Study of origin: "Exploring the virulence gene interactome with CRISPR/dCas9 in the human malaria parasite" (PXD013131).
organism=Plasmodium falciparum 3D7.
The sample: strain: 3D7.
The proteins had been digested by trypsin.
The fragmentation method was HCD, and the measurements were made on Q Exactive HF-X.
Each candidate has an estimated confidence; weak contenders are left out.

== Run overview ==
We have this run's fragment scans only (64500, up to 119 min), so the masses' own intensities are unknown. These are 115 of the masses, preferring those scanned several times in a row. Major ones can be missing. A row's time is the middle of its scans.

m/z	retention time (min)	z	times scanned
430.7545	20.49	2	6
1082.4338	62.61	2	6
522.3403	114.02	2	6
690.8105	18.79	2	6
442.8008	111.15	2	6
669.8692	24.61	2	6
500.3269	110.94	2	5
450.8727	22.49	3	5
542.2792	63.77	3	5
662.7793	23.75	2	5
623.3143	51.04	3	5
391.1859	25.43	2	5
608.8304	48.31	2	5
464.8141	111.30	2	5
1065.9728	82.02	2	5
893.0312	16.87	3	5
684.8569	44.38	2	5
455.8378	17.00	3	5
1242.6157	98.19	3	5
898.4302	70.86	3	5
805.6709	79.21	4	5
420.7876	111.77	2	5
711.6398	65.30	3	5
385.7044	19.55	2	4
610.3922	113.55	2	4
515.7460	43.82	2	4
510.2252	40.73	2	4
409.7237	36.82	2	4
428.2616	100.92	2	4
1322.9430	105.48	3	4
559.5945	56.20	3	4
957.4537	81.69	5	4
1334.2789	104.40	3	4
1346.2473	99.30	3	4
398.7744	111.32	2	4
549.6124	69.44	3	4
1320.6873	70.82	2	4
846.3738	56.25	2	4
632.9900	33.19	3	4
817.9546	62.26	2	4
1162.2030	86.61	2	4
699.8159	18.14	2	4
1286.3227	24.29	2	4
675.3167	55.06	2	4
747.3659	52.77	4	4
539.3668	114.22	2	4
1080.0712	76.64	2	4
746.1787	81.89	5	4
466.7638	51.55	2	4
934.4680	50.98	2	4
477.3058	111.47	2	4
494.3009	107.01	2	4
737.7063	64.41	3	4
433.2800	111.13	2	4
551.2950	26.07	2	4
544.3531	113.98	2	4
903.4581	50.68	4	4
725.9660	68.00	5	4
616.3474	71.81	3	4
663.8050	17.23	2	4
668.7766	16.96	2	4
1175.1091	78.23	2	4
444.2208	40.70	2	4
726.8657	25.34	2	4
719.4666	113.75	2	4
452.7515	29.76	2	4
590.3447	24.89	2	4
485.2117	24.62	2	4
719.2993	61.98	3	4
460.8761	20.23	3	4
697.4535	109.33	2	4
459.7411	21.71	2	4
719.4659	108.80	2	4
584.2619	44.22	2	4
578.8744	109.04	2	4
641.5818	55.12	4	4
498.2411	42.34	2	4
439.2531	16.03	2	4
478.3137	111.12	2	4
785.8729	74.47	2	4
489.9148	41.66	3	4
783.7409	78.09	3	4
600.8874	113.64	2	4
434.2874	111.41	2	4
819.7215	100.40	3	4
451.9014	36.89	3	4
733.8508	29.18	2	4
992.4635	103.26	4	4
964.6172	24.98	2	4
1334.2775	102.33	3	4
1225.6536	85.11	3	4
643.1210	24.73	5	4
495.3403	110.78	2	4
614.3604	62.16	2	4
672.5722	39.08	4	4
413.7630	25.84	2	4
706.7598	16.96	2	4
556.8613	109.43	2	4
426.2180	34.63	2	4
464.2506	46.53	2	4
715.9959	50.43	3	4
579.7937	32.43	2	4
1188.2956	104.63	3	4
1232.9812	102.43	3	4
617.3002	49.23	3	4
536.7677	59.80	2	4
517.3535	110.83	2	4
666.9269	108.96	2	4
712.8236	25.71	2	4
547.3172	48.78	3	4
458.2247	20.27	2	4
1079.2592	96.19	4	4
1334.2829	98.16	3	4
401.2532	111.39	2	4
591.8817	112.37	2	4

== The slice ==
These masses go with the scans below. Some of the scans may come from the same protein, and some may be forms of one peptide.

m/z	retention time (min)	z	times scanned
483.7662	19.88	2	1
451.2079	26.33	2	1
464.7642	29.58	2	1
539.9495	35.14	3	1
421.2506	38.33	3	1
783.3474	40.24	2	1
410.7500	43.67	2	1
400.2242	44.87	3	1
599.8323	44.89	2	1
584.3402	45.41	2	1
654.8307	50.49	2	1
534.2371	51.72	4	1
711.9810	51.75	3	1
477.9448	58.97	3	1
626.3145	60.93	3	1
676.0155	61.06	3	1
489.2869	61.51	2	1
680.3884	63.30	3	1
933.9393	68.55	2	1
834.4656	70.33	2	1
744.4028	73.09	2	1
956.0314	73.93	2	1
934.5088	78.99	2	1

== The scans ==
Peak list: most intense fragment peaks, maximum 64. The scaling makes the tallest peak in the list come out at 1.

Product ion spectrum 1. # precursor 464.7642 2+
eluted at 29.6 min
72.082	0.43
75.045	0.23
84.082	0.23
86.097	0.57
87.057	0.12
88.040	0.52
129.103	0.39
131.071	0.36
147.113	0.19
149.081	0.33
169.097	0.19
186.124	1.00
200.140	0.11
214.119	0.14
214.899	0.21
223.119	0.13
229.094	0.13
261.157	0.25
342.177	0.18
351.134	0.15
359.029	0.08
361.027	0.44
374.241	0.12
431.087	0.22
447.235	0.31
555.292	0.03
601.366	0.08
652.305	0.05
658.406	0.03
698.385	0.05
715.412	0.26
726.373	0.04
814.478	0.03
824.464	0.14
Assignments: 72.08 (imm V), 84.08 (imm K-NH3), 86.10 (imm L/I), 87.06 (a1), 129.10 (y1-H2O), 147.11 (y1), 186.12 (a2), 214.12 (b2), 229.09 (NN internal), 261.16 (y2), 342.18 (NNL internal), 374.24 (y3), 555.29 (b5), 601.37 (y5), 698.39 (y6-NH3), 715.41 (y6), 814.48 (y7)
Best candidate: NVNNLINK
Reliability: almost certain
Protein: Erythrocyte membrane-associated antigen (PF3D7_0703500, Q8IC35)

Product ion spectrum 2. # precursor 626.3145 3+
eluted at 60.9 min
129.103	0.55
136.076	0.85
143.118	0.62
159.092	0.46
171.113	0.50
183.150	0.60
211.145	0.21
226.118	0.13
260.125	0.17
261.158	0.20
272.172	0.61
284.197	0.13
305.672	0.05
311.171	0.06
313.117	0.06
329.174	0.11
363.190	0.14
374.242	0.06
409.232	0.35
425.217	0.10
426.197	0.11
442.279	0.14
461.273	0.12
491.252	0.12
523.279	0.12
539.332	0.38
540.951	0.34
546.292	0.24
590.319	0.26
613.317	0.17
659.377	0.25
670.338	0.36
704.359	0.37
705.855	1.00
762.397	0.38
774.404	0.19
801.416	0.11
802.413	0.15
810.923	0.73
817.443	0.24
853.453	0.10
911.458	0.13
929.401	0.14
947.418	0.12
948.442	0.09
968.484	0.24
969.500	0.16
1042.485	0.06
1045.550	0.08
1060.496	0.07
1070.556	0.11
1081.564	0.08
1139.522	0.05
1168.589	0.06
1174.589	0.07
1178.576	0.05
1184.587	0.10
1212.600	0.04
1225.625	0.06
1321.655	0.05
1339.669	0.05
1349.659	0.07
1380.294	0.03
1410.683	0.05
Assignments: 129.10 (y1-H2O), 136.08 (imm Y), 261.16 (y2), 311.17 (b3-H2O), 374.24 (y3), 409.23 (y7^2), 425.22 (b4-H2O), 426.20 (b4-NH3), 461.27 (y4), 523.28 (y9^2), 590.32 (y5), 704.36 (y6), 817.44 (y7), 929.40 (b8-H2O), 947.42 (b8), 1042.49 (b9-H2O), 1045.55 (y9), 1060.50 (b9), 1174.59 (y10)
Best candidate: EAKNPYEDLLNESINK
Reliability: almost certain
Protein: Erythrocyte membrane-associated antigen (PF3D7_0703500, Q8IC35)

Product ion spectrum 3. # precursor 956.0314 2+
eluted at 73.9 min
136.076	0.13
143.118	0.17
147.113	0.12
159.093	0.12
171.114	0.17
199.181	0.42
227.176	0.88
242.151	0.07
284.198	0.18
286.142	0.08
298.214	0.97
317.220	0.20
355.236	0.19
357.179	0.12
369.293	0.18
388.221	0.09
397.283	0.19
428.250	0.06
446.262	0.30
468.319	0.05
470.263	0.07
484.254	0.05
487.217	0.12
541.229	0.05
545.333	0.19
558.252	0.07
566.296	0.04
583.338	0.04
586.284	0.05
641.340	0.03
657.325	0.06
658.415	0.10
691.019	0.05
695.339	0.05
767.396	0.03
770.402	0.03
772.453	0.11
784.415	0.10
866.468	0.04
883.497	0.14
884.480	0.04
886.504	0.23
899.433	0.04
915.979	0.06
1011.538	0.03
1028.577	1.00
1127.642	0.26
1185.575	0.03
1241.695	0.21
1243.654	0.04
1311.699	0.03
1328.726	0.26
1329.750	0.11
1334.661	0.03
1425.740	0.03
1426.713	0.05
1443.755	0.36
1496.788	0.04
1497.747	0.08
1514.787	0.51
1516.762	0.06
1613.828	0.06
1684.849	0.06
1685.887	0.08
Assignments: 143.12 (AV-CO internal), 147.11 (y1), 171.11 (AV internal), 199.18 (a2), 227.18 (b2), 242.15 (AVA internal), 284.20 (LAV internal), 286.14 (VAD internal), 298.21 (b3), 317.22 (y3), 355.24 (LAVA internal), 357.18 (AVAD internal), 397.28 (b4), 428.25 (y4-H2O), 446.26 (y4), 468.32 (b5), 470.26 (y9-H2O^2), 545.33 (y5), 583.34 (b6), 658.42 (y6), 767.40 (b8-NH3), 772.45 (y7), 784.42 (b8), 866.47 (b9-NH3), 883.50 (b9), 886.50 (y8), 1011.54 (y10-NH3), 1028.58 (y10), 1127.64 (y11), 1241.70 (y12), 1311.70 (y13-NH3), 1328.73 (y13), 1425.74 (y14-H2O), 1426.71 (y14-NH3), 1443.76 (y14), 1496.79 (y15-H2O), 1497.75 (y15-NH3), 1514.79 (y15), 1613.83 (y16)
Best candidate: ILAVADSNVAANNLVEGLK
Reliability: almost certain
Protein: Erythrocyte membrane-associated antigen (PF3D7_0703500, Q8IC35)

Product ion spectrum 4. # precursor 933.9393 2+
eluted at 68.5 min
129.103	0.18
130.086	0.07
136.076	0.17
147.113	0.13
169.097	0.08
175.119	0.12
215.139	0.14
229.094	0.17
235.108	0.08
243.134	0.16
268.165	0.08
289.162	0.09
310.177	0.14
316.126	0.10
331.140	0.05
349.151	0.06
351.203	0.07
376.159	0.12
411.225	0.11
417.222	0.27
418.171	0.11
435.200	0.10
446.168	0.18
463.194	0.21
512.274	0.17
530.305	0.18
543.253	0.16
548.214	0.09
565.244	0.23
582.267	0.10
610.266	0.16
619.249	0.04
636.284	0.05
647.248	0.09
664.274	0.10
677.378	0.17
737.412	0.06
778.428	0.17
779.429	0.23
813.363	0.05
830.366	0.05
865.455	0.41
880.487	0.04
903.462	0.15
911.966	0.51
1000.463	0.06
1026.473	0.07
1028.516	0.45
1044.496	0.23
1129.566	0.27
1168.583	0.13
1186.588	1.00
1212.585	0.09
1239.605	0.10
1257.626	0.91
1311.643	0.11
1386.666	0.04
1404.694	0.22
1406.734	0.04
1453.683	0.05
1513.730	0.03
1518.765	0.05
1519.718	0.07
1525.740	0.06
Assignments: 136.08 (imm Y), 175.12 (y1), 229.09 (NN internal), 235.11 (b2), 289.16 (y2), 316.13 (SNN internal), 331.14 (b3-H2O), 349.15 (b3), 417.22 (y3), 435.20 (a4), 446.17 (b4-NH3), 463.19 (b4), 530.31 (y4), 582.27 (a5), 610.27 (b5), 664.27 (b6-NH3), 677.38 (y5), 778.43 (y6), 865.46 (y7), 1028.52 (y8), 1129.57 (y9), 1168.58 (y10-H2O), 1186.59 (y10), 1239.61 (y11-H2O), 1257.63 (y11), 1404.69 (y12)
Best candidate: FSNNFAGTYSTFIQNR
Reliability: almost certain
Protein: Erythrocyte membrane-associated antigen (PF3D7_0703500, Q8IC35)

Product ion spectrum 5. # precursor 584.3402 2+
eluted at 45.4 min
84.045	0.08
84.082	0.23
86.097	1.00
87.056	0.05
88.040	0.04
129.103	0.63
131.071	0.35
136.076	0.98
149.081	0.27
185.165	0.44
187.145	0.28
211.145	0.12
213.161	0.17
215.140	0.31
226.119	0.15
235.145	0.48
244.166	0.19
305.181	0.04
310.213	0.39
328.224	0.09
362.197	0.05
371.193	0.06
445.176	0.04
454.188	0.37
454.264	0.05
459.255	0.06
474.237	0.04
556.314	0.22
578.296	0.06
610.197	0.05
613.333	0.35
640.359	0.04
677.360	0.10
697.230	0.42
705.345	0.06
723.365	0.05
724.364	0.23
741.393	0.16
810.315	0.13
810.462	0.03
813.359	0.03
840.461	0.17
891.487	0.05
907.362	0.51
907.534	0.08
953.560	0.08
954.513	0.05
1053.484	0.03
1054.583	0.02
Assignments: 84.05 (imm Q-NH3), 84.08 (imm K-NH3), 86.10 (imm L/I), 129.10 (y1-H2O), 187.15 (a2), 215.14 (b2), 305.18 (y3), 310.21 (b3-H2O), 328.22 (b3), 362.20 (y4), 371.19 (y8^2), 459.26 (y5), 556.31 (y6), 613.33 (y7), 723.37 (y8-H2O), 724.36 (y8-NH3), 741.39 (y8), 840.46 (y9), 953.56 (y10), 1054.58 (y11)
Best candidate: LTLVQGPPGTGK
Reliability: almost certain
Protein: Erythrocyte membrane-associated antigen (PF3D7_0703500, Q8IC35)

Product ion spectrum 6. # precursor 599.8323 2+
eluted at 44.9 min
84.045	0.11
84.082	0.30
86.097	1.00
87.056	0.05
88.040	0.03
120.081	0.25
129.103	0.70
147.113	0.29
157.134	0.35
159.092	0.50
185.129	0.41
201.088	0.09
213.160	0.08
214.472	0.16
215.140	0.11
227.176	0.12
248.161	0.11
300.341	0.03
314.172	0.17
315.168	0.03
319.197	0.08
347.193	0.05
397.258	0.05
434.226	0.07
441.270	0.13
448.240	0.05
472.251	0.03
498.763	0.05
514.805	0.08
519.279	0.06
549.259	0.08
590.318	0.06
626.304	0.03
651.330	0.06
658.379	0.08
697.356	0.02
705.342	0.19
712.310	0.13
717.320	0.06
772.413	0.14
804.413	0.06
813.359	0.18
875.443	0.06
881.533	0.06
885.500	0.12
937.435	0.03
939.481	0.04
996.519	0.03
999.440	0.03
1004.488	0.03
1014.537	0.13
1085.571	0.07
Assignments: 84.05 (imm E-H2O), 84.08 (imm K-NH3), 86.10 (imm L/I), 87.06 (imm N), 120.08 (imm F), 129.10 (y1-H2O), 147.11 (y1), 157.13 (a2), 185.13 (b2), 201.09 (AE internal), 314.17 (b3), 397.26 (y3), 498.76 (y8-H2O^2), 658.38 (y5), 772.41 (y6), 885.50 (y7), 939.48 (b8), 996.52 (y8-H2O), 1014.54 (y8), 1085.57 (y9)
Best candidate: LAELNFNHLK
Reliability: almost certain
Protein: Mitochondrial-processing peptidase subunit beta, putative (PF3D7_0933600, Q8I2I2)

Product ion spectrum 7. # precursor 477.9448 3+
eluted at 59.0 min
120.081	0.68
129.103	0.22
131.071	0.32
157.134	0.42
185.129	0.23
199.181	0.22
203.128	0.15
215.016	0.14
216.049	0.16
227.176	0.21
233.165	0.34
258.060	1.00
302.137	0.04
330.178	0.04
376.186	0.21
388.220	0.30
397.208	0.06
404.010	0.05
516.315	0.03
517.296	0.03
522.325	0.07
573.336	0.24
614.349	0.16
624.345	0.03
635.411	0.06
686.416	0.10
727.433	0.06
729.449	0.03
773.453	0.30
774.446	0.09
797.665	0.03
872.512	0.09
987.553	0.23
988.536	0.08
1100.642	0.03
Assignments: 120.08 (imm F), 129.10 (y1-H2O), 157.13 (a2), 185.13 (b2), 302.14 (DVS internal), 376.19 (FID internal), 388.22 (y4), 516.32 (y5), 573.34 (y6), 624.35 (y12^2), 686.42 (y7), 773.45 (y8), 872.51 (y9), 987.55 (y10), 1100.64 (y11)
Best candidate: LAFIDVSIGKPGSK
Reliability: almost certain
Protein: Erythrocyte membrane-associated antigen (PF3D7_0703500, Q8IC35)

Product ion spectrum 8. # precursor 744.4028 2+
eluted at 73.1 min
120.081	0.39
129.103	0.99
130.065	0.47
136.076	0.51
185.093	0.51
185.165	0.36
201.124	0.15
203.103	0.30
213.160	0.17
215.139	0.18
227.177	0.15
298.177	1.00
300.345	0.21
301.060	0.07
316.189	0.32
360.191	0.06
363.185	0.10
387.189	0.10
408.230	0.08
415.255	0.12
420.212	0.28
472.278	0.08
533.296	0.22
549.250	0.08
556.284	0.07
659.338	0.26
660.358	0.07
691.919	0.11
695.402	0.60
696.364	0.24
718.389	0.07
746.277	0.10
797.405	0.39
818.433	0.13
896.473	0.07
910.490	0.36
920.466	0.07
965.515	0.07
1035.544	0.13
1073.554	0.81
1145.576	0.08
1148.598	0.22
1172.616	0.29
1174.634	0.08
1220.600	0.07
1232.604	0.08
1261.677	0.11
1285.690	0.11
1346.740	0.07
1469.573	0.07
Assignments: 129.10 (y1-H2O), 136.08 (imm Y), 185.09 (b2-H2O), 185.17 (LV-CO internal), 203.10 (b2), 213.16 (LV internal), 215.14 (TL internal), 298.18 (b3-H2O), 316.19 (b3), 363.19 (y3), 387.19 (LGSE internal), 415.26 (b4), 420.21 (y4), 533.30 (y5), 696.36 (y6), 797.41 (y7), 910.49 (y8), 1073.55 (y9), 1172.62 (y10), 1285.69 (y11)
Best candidate: TTLVYLTYLGSEK
Reliability: almost certain
Protein: Exportin-1, putative (PF3D7_0302900, O77312)

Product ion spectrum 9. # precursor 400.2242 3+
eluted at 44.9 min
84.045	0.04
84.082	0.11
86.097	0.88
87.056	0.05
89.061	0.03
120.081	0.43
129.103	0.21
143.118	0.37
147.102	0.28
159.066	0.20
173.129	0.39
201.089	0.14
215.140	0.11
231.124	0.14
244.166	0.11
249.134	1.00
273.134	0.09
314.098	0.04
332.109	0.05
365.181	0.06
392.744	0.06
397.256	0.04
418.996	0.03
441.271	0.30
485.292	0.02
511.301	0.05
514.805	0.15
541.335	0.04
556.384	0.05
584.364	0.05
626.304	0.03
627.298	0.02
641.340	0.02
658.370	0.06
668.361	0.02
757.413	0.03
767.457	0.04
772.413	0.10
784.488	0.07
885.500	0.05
The same neutral mass as scan 6, in a different charge state and at about the same time. Shared peaks include scan 6's y3, y5, y6 and y7.
Assignments: 84.05 (imm E-H2O), 84.08 (imm K-NH3), 86.10 (imm L/I), 87.06 (imm N), 120.08 (imm F), 129.10 (y1-H2O), 397.26 (y3), 511.30 (y4), 641.34 (y5-NH3), 658.37 (y5), 772.41 (y6), 885.50 (y7)
Best candidate: LAELNFNHLK
Reliability: almost certain
Protein: Mitochondrial-processing peptidase subunit beta, putative (PF3D7_0933600, Q8I2I2)

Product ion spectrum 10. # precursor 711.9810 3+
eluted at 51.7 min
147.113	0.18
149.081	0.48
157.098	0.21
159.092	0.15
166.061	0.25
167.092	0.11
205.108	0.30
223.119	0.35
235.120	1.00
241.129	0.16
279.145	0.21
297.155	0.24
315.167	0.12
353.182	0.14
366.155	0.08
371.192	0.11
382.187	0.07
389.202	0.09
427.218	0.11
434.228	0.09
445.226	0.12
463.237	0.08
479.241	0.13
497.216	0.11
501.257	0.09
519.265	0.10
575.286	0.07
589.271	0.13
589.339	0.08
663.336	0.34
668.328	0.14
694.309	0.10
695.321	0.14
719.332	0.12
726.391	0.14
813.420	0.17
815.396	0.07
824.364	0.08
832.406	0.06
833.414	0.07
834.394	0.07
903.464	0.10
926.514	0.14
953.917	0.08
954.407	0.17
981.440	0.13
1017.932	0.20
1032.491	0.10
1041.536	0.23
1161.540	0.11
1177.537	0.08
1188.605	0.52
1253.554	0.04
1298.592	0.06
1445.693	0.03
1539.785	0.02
Assignments: 157.10 (b2), 719.33 (y5), 815.40 (y6-NH3), 824.36 (y13^2), 832.41 (y6), 903.46 (y7), 953.92 (y16^2), 1017.93 (y18^2), 1032.49 (y8), 1161.54 (y9), 1298.59 (y10)
Best candidate: VGAGSDSDFHEEAIMEFHR
Reliability: highly likely
Protein: Erythrocyte membrane-associated antigen (PF3D7_0703500, Q8IC35)

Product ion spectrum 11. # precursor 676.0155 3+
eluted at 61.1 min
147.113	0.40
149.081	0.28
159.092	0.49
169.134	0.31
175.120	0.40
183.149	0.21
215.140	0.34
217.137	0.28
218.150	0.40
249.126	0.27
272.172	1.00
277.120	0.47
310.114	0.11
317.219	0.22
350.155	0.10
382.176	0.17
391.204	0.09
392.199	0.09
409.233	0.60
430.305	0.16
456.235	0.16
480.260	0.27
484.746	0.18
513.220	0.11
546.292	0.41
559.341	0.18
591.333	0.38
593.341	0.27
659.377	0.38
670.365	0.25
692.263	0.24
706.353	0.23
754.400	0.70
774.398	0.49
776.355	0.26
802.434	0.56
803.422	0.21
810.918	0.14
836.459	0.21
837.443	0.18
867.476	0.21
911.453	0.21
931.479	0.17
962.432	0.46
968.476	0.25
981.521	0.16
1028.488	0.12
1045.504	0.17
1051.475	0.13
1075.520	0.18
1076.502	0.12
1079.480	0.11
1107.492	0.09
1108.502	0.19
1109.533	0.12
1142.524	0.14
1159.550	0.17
Assignments: 147.11 (y1), 218.15 (y2), 317.22 (y3), 350.16 (MFA internal), 382.18 (FAY internal), 392.20 (LMF internal), 430.31 (y4), 513.22 (MFAY internal), 559.34 (y5), 591.33 (b5), 670.37 (y6-H2O), 754.40 (b6), 802.43 (y7), 867.48 (b7), 931.48 (y8), 981.52 (b8), 1028.49 (y9-NH3), 1045.50 (y9), 1142.52 (y10-NH3), 1159.55 (y10)
Best candidate: KLMFAYINNENEELVAK
Reliability: almost certain
Protein: Thioredoxin-like mero protein (PF3D7_1104400, Q8IIV8)

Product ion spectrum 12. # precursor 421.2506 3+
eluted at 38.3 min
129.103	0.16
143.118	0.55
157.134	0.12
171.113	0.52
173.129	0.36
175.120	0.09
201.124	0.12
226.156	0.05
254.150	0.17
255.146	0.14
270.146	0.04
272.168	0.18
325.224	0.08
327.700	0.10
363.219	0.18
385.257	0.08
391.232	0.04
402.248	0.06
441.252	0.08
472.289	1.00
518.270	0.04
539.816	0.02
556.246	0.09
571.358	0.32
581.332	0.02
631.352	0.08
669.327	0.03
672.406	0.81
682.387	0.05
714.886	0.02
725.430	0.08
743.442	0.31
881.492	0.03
Assignments: 157.13 (a2), 175.12 (y1), 441.25 (y7^2), 518.27 (y4), 631.35 (y5), 881.49 (y7)
Best candidate: IAPVHLLNTQR
Reliability: highly likely
Protein: Erythrocyte membrane-associated antigen (PF3D7_0703500, Q8IC35)

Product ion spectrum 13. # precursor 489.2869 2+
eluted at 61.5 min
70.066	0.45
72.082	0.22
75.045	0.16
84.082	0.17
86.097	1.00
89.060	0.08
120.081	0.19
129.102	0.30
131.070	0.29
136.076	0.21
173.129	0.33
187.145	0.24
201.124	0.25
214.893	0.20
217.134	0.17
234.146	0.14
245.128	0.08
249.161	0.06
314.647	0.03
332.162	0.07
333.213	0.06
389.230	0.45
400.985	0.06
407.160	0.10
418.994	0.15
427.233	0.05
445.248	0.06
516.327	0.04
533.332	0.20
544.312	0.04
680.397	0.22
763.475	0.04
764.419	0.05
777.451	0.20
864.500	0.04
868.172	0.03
Assignments: 70.07 (imm P), 72.08 (imm V), 84.08 (imm K-NH3), 86.10 (imm L/I), 120.08 (imm F), 129.10 (y1-H2O), 173.13 (a2), 201.12 (b2), 217.13 (PF-CO internal), 234.15 (y2), 245.13 (PF internal), 332.16 (SPF internal), 333.21 (y3), 389.23 (y7^2), 427.23 (b4-H2O), 445.25 (b4), 533.33 (y5), 544.31 (PFSLV internal), 680.40 (y6), 777.45 (y7)
Best candidate: LSPFSLVSK
Reliability: almost certain
Protein: Uncharacterized protein (PF3D7_0212500, O96205)

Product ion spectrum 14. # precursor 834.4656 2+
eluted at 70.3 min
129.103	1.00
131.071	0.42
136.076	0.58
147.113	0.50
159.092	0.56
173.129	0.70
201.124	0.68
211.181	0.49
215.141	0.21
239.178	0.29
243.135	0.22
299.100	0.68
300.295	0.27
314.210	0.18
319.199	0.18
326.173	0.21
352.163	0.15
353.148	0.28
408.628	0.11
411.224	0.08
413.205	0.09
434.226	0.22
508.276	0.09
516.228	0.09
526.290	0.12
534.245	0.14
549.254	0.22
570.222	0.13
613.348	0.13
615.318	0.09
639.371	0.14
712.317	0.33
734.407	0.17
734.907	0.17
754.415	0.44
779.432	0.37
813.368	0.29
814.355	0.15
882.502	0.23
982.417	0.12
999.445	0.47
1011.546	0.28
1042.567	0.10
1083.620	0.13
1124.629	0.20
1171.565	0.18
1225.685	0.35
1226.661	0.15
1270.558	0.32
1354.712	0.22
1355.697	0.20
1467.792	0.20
Assignments: 129.10 (y1-H2O), 136.08 (imm Y), 147.11 (y1), 173.13 (a2), 201.12 (b2), 314.21 (b3), 526.29 (b5-H2O), 613.35 (y10^2), 639.37 (b6-H2O), 734.41 (y12^2), 734.91 (y12^2 isotope), 754.42 (y6), 882.50 (y7), 1011.55 (y8), 1124.63 (y9), 1225.69 (y10), 1354.71 (y11), 1467.79 (y12)
Best candidate: SIIETIEKPYSFIK
Reliability: almost certain
Protein: Protein transport protein SEC22 (PF3D7_0320100, O97323)

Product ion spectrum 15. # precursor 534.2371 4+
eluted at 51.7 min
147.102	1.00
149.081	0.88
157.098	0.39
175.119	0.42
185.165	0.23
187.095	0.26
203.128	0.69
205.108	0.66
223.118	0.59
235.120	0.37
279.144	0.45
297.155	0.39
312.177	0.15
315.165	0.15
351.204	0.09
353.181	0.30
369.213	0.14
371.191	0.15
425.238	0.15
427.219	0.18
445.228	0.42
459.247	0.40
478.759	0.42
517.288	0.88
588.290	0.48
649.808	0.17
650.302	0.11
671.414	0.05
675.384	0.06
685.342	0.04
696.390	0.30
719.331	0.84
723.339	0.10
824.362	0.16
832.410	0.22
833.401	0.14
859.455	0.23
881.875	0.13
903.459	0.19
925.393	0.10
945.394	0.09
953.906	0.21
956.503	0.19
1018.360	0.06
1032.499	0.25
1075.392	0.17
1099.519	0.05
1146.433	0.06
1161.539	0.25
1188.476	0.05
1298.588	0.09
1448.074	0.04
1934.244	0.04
The same neutral mass as scan 10, at another charge and at about the same time. The peaks in common include scan 10's y5, y6, y7, y8, y9, y10, y13^2 and y16^2.
Assignments: 157.10 (b2), 175.12 (y1), 312.18 (y2), 459.25 (y3), 588.29 (y4), 649.81 (y10^2), 719.33 (y5), 723.34 (y11^2), 824.36 (y13^2), 832.41 (y6), 881.88 (y14^2), 903.46 (y7), 925.39 (y15^2), 945.39 (y16-NH3^2), 953.91 (y16^2), 1032.50 (y8), 1161.54 (y9), 1298.59 (y10)
Best candidate: VGAGSDSDFHEEAIMEFHR
Reliability: almost certain
Protein: Erythrocyte membrane-associated antigen (PF3D7_0703500, Q8IC35)

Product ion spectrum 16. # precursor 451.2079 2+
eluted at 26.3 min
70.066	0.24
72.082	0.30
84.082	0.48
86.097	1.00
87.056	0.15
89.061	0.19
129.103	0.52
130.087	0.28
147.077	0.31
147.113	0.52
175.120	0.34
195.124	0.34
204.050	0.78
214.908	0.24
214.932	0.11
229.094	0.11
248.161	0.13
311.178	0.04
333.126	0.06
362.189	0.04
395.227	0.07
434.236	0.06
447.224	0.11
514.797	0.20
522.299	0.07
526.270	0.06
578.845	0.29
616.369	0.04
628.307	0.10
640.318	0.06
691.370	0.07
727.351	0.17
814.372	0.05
Assignments: 84.08 (imm K-NH3), 87.06 (imm N), 129.10 (y1-H2O), 130.09 (y1-NH3), 147.08 (a2), 147.11 (y1), 248.16 (y2), 333.13 (SNM internal), 395.23 (y3), 526.27 (y4), 640.32 (y5), 727.35 (y6), 814.37 (y7)
Best candidate: SSSNMFTK
Reliability: almost certain
Protein: Erythrocyte membrane-associated antigen (PF3D7_0703500, Q8IC35)

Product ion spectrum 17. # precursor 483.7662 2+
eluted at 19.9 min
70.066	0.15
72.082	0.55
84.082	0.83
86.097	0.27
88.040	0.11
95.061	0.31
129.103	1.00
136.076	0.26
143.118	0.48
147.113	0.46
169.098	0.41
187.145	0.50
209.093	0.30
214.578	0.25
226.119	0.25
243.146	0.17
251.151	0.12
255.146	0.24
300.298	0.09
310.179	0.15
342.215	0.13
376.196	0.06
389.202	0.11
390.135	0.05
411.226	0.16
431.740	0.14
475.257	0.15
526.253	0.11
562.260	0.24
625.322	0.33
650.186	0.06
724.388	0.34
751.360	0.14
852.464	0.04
Assignments: 72.08 (imm V), 84.08 (imm K-NH3), 88.04 (imm D), 129.10 (y1-H2O), 136.08 (imm Y), 147.11 (y1), 226.12 (b2-NH3), 243.15 (b2), 310.18 (y2), 342.22 (b3), 411.23 (y3), 475.26 (parent-NH3^2), 526.25 (y4), 625.32 (y5), 724.39 (y6)
Best candidate: NKVVDTYK
Reliability: almost certain
Protein: Thioredoxin-like mero protein (PF3D7_1104400, Q8IIV8)

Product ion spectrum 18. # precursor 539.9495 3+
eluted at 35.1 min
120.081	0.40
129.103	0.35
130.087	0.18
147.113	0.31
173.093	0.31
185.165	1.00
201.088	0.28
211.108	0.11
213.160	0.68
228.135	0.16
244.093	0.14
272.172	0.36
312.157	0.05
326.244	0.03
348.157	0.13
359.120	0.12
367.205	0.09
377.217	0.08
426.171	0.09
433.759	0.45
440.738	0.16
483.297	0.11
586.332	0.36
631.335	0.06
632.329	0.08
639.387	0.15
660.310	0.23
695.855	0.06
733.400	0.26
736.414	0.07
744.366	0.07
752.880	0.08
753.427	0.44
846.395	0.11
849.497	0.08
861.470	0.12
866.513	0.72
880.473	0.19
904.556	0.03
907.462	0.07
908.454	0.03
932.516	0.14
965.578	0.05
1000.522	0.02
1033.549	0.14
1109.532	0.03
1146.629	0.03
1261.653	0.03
Assignments: 129.10 (y1-H2O), 130.09 (y1-NH3), 147.11 (y1), 211.11 (b2-NH3), 228.14 (b2), 631.34 (y11^2), 632.33 (y5), 695.86 (y12^2), 744.37 (y13-NH3^2), 752.88 (y13^2), 861.47 (y7), 932.52 (y8), 1033.55 (y9), 1146.63 (y10), 1261.65 (y11)
Best candidate: LNEDLTATKENIEK
Reliability: almost certain
Protein: Thioredoxin-like mero protein (PF3D7_1104400, Q8IIV8)

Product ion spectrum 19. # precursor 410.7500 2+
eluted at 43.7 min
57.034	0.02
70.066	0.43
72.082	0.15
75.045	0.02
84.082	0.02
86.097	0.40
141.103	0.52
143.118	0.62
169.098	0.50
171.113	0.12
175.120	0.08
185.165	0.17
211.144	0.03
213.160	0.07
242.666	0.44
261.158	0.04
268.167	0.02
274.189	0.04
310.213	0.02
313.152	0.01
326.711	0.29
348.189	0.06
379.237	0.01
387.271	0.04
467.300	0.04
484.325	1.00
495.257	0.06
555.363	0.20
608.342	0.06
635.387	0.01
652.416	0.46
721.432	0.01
Assignments: 72.08 (imm V), 84.08 (imm K-NH3), 86.10 (imm L/I), 185.17 (a2), 213.16 (b2), 261.16 (y2), 348.19 (y3), 495.26 (y4), 608.34 (y5), 721.43 (y6)
Best candidate: VLIFSNK
Reliability: almost certain
Protein: Thioredoxin-like mero protein (PF3D7_1104400, Q8IIV8)

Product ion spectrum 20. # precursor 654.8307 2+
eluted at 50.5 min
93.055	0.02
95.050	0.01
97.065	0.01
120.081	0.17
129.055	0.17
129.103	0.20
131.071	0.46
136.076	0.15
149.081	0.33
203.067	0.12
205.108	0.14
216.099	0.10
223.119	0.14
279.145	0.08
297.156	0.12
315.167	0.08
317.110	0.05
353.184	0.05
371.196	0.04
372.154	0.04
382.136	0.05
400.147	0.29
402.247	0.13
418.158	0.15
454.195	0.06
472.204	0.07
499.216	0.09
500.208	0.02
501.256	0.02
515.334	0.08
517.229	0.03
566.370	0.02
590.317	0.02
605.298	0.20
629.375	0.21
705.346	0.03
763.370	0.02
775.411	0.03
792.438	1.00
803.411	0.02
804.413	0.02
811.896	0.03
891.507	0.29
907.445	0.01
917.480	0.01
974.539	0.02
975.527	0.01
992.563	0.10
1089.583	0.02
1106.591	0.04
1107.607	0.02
Assignments: 136.08 (imm Y), 203.07 (b2), 216.10 (NT internal), 297.16 (NTV-H2O internal), 315.17 (NTV internal), 317.11 (b3), 400.15 (b4-H2O), 402.25 (y3), 418.16 (b4), 499.22 (b5-H2O), 515.33 (y4), 517.23 (b5), 629.38 (y5), 775.41 (y6-NH3), 792.44 (y6), 891.51 (y7), 974.54 (y8-H2O), 975.53 (y8-NH3), 992.56 (y8), 1106.59 (y9)
Best candidate: SDNTVYNINIR
Reliability: almost certain
Protein: Erythrocyte membrane-associated antigen (PF3D7_0703500, Q8IC35)

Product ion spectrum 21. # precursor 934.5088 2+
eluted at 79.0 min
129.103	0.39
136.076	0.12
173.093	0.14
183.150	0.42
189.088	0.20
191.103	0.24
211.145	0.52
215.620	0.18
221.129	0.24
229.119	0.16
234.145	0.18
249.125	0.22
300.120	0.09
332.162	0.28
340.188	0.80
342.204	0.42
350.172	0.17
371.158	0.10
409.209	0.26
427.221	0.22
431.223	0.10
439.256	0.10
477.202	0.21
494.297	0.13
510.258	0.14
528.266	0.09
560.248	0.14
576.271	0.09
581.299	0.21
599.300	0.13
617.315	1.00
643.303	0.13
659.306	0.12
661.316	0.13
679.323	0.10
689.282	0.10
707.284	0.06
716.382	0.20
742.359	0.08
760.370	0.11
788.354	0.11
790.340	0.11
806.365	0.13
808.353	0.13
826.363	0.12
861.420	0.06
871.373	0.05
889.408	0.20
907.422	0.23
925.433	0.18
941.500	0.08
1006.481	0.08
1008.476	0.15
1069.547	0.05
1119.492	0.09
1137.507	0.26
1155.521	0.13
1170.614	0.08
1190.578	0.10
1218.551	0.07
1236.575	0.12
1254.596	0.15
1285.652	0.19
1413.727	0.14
Assignments: 129.10 (y1-H2O), 229.12 (b2), 234.15 (y2), 342.20 (b3), 494.30 (y4), 941.50 (y8), 1069.55 (y9), 1170.61 (y10), 1285.65 (y11), 1413.73 (y12)
Best candidate: IDIIKDTQSFNVFLSK
Reliability: highly likely
Protein: Thioredoxin-like mero protein (PF3D7_1104400, Q8IIV8)

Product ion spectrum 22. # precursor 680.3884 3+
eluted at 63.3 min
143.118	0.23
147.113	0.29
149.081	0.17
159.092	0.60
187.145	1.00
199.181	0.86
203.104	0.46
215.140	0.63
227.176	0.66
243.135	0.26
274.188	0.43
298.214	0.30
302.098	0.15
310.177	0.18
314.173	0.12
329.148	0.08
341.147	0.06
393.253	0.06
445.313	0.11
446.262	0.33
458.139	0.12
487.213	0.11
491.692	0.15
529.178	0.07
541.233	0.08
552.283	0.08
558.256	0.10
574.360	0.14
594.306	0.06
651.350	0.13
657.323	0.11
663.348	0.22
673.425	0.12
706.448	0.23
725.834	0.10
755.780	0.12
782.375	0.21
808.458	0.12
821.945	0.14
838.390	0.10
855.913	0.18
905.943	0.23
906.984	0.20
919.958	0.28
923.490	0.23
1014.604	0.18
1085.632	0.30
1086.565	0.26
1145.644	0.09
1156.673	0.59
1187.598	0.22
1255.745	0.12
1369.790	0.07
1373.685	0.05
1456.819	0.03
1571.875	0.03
Relative to scan 3, the neutral mass is about 128.10 Da heavier. Recurring here: scan 3's b2, b3 and y1. Moved by the same mass: scan 3's y3 to 445.31 (y4 here), y4 to 574.36 (y5 here), y5 to 673.43 (y6 here), y8 to 1014.60 (y9 here), y10 to 1156.67 (y11 here).
Assignments: 147.11 (y1), 199.18 (a2), 227.18 (b2), 298.21 (b3), 445.31 (y4), 574.36 (y5), 673.43 (y6), 821.95 (y16^2), 906.98 (y18^2), 1014.60 (y9), 1085.63 (y10), 1156.67 (y11), 1255.75 (y12), 1369.79 (y13), 1456.82 (y14)
Best candidate: ILAVADSNVAANNLVEGLKK
Reliability: almost certain
Protein: Erythrocyte membrane-associated antigen (PF3D7_0703500, Q8IC35)

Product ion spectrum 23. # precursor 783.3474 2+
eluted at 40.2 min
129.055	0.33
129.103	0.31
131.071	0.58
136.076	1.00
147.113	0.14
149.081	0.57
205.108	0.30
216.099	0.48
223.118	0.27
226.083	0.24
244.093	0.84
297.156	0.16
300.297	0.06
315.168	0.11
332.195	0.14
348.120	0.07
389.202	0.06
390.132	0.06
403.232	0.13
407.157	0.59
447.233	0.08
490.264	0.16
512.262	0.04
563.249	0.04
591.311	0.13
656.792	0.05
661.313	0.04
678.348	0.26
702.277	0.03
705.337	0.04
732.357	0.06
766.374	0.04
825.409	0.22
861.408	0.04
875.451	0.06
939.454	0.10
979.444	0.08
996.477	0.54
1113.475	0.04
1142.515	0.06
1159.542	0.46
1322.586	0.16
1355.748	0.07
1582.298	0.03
Assignments: 129.10 (y1-H2O), 136.08 (imm Y), 147.11 (y1), 216.10 (a2), 226.08 (b2-H2O), 244.09 (b2), 315.17 (y3-NH3), 332.20 (y3), 390.13 (b3-NH3), 403.23 (y4), 407.16 (b3), 490.26 (y5), 591.31 (y6), 661.31 (y7-NH3), 678.35 (y7), 825.41 (y8), 939.45 (y9), 979.44 (y10-NH3), 996.48 (y10), 1142.52 (y11-NH3), 1159.54 (y11)
Best candidate: NEYYGNFSTSANAK
Reliability: almost certain
Protein: Erythrocyte membrane-associated antigen (PF3D7_0703500, Q8IC35)

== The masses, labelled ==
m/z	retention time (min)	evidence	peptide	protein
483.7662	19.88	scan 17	NKVVDTYK	Thioredoxin-like mero protein (Q8IIV8)
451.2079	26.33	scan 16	SSSNMFTK	Erythrocyte membrane-associated antigen (Q8IC35)
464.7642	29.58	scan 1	NVNNLINK	Erythrocyte membrane-associated antigen (Q8IC35)
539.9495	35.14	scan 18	LNEDLTATKENIEK	Thioredoxin-like mero protein (Q8IIV8)
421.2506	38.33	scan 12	IAPVHLLNTQR	Erythrocyte membrane-associated antigen (Q8IC35)
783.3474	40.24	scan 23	NEYYGNFSTSANAK	Erythrocyte membrane-associated antigen (Q8IC35)
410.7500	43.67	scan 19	VLIFSNK	Thioredoxin-like mero protein (Q8IIV8)
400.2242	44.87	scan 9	LAELNFNHLK	Mitochondrial-processing peptidase subunit beta, putative (Q8I2I2)
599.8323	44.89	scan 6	LAELNFNHLK	Mitochondrial-processing peptidase subunit beta, putative (Q8I2I2)
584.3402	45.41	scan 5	LTLVQGPPGTGK	Erythrocyte membrane-associated antigen (Q8IC35)
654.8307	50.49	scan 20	SDNTVYNINIR	Erythrocyte membrane-associated antigen (Q8IC35)
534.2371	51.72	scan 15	VGAGSDSDFHEEAIMEFHR	Erythrocyte membrane-associated antigen (Q8IC35)
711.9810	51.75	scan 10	VGAGSDSDFHEEAIMEFHR	Erythrocyte membrane-associated antigen (Q8IC35)
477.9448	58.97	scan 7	LAFIDVSIGKPGSK	Erythrocyte membrane-associated antigen (Q8IC35)
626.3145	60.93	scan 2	EAKNPYEDLLNESINK	Erythrocyte membrane-associated antigen (Q8IC35)
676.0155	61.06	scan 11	KLMFAYINNENEELVAK	Thioredoxin-like mero protein (Q8IIV8)
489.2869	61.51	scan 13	LSPFSLVSK	Uncharacterized protein (O96205)
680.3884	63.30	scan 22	ILAVADSNVAANNLVEGLKK	Erythrocyte membrane-associated antigen (Q8IC35)
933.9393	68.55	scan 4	FSNNFAGTYSTFIQNR	Erythrocyte membrane-associated antigen (Q8IC35)
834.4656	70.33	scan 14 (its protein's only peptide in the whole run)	SIIETIEKPYSFIK	Protein transport protein SEC22 (O97323) (rests on one peptide)
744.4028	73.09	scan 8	TTLVYLTYLGSEK	Exportin-1, putative (O77312)
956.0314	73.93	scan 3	ILAVADSNVAANNLVEGLK	Erythrocyte membrane-associated antigen (Q8IC35)
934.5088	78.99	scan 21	IDIIKDTQSFNVFLSK	Thioredoxin-like mero protein (Q8IIV8)

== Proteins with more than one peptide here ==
- Scans 1, 2, 3, 4, 5, 7, 10, 12, 15, 16, 20, 22 and 23: 12 peptides of Erythrocyte membrane-associated antigen (PF3D7_0703500, Q8IC35). These scans cover residues 218-233, 717-724, 747-768, 1627-1637, 1752-1767, 1809-1820, 1840-1859, 1867-1885, 1999-2009 and 2053-2066 of its 2299 residues.
- Scans 11, 17, 18, 19 and 21: 5 peptides of Thioredoxin-like mero protein (PF3D7_1104400, Q8IIV8). These scans cover residues 152-167, 174-180, 197-213, 228-235 and 373-386 of its 424 residues.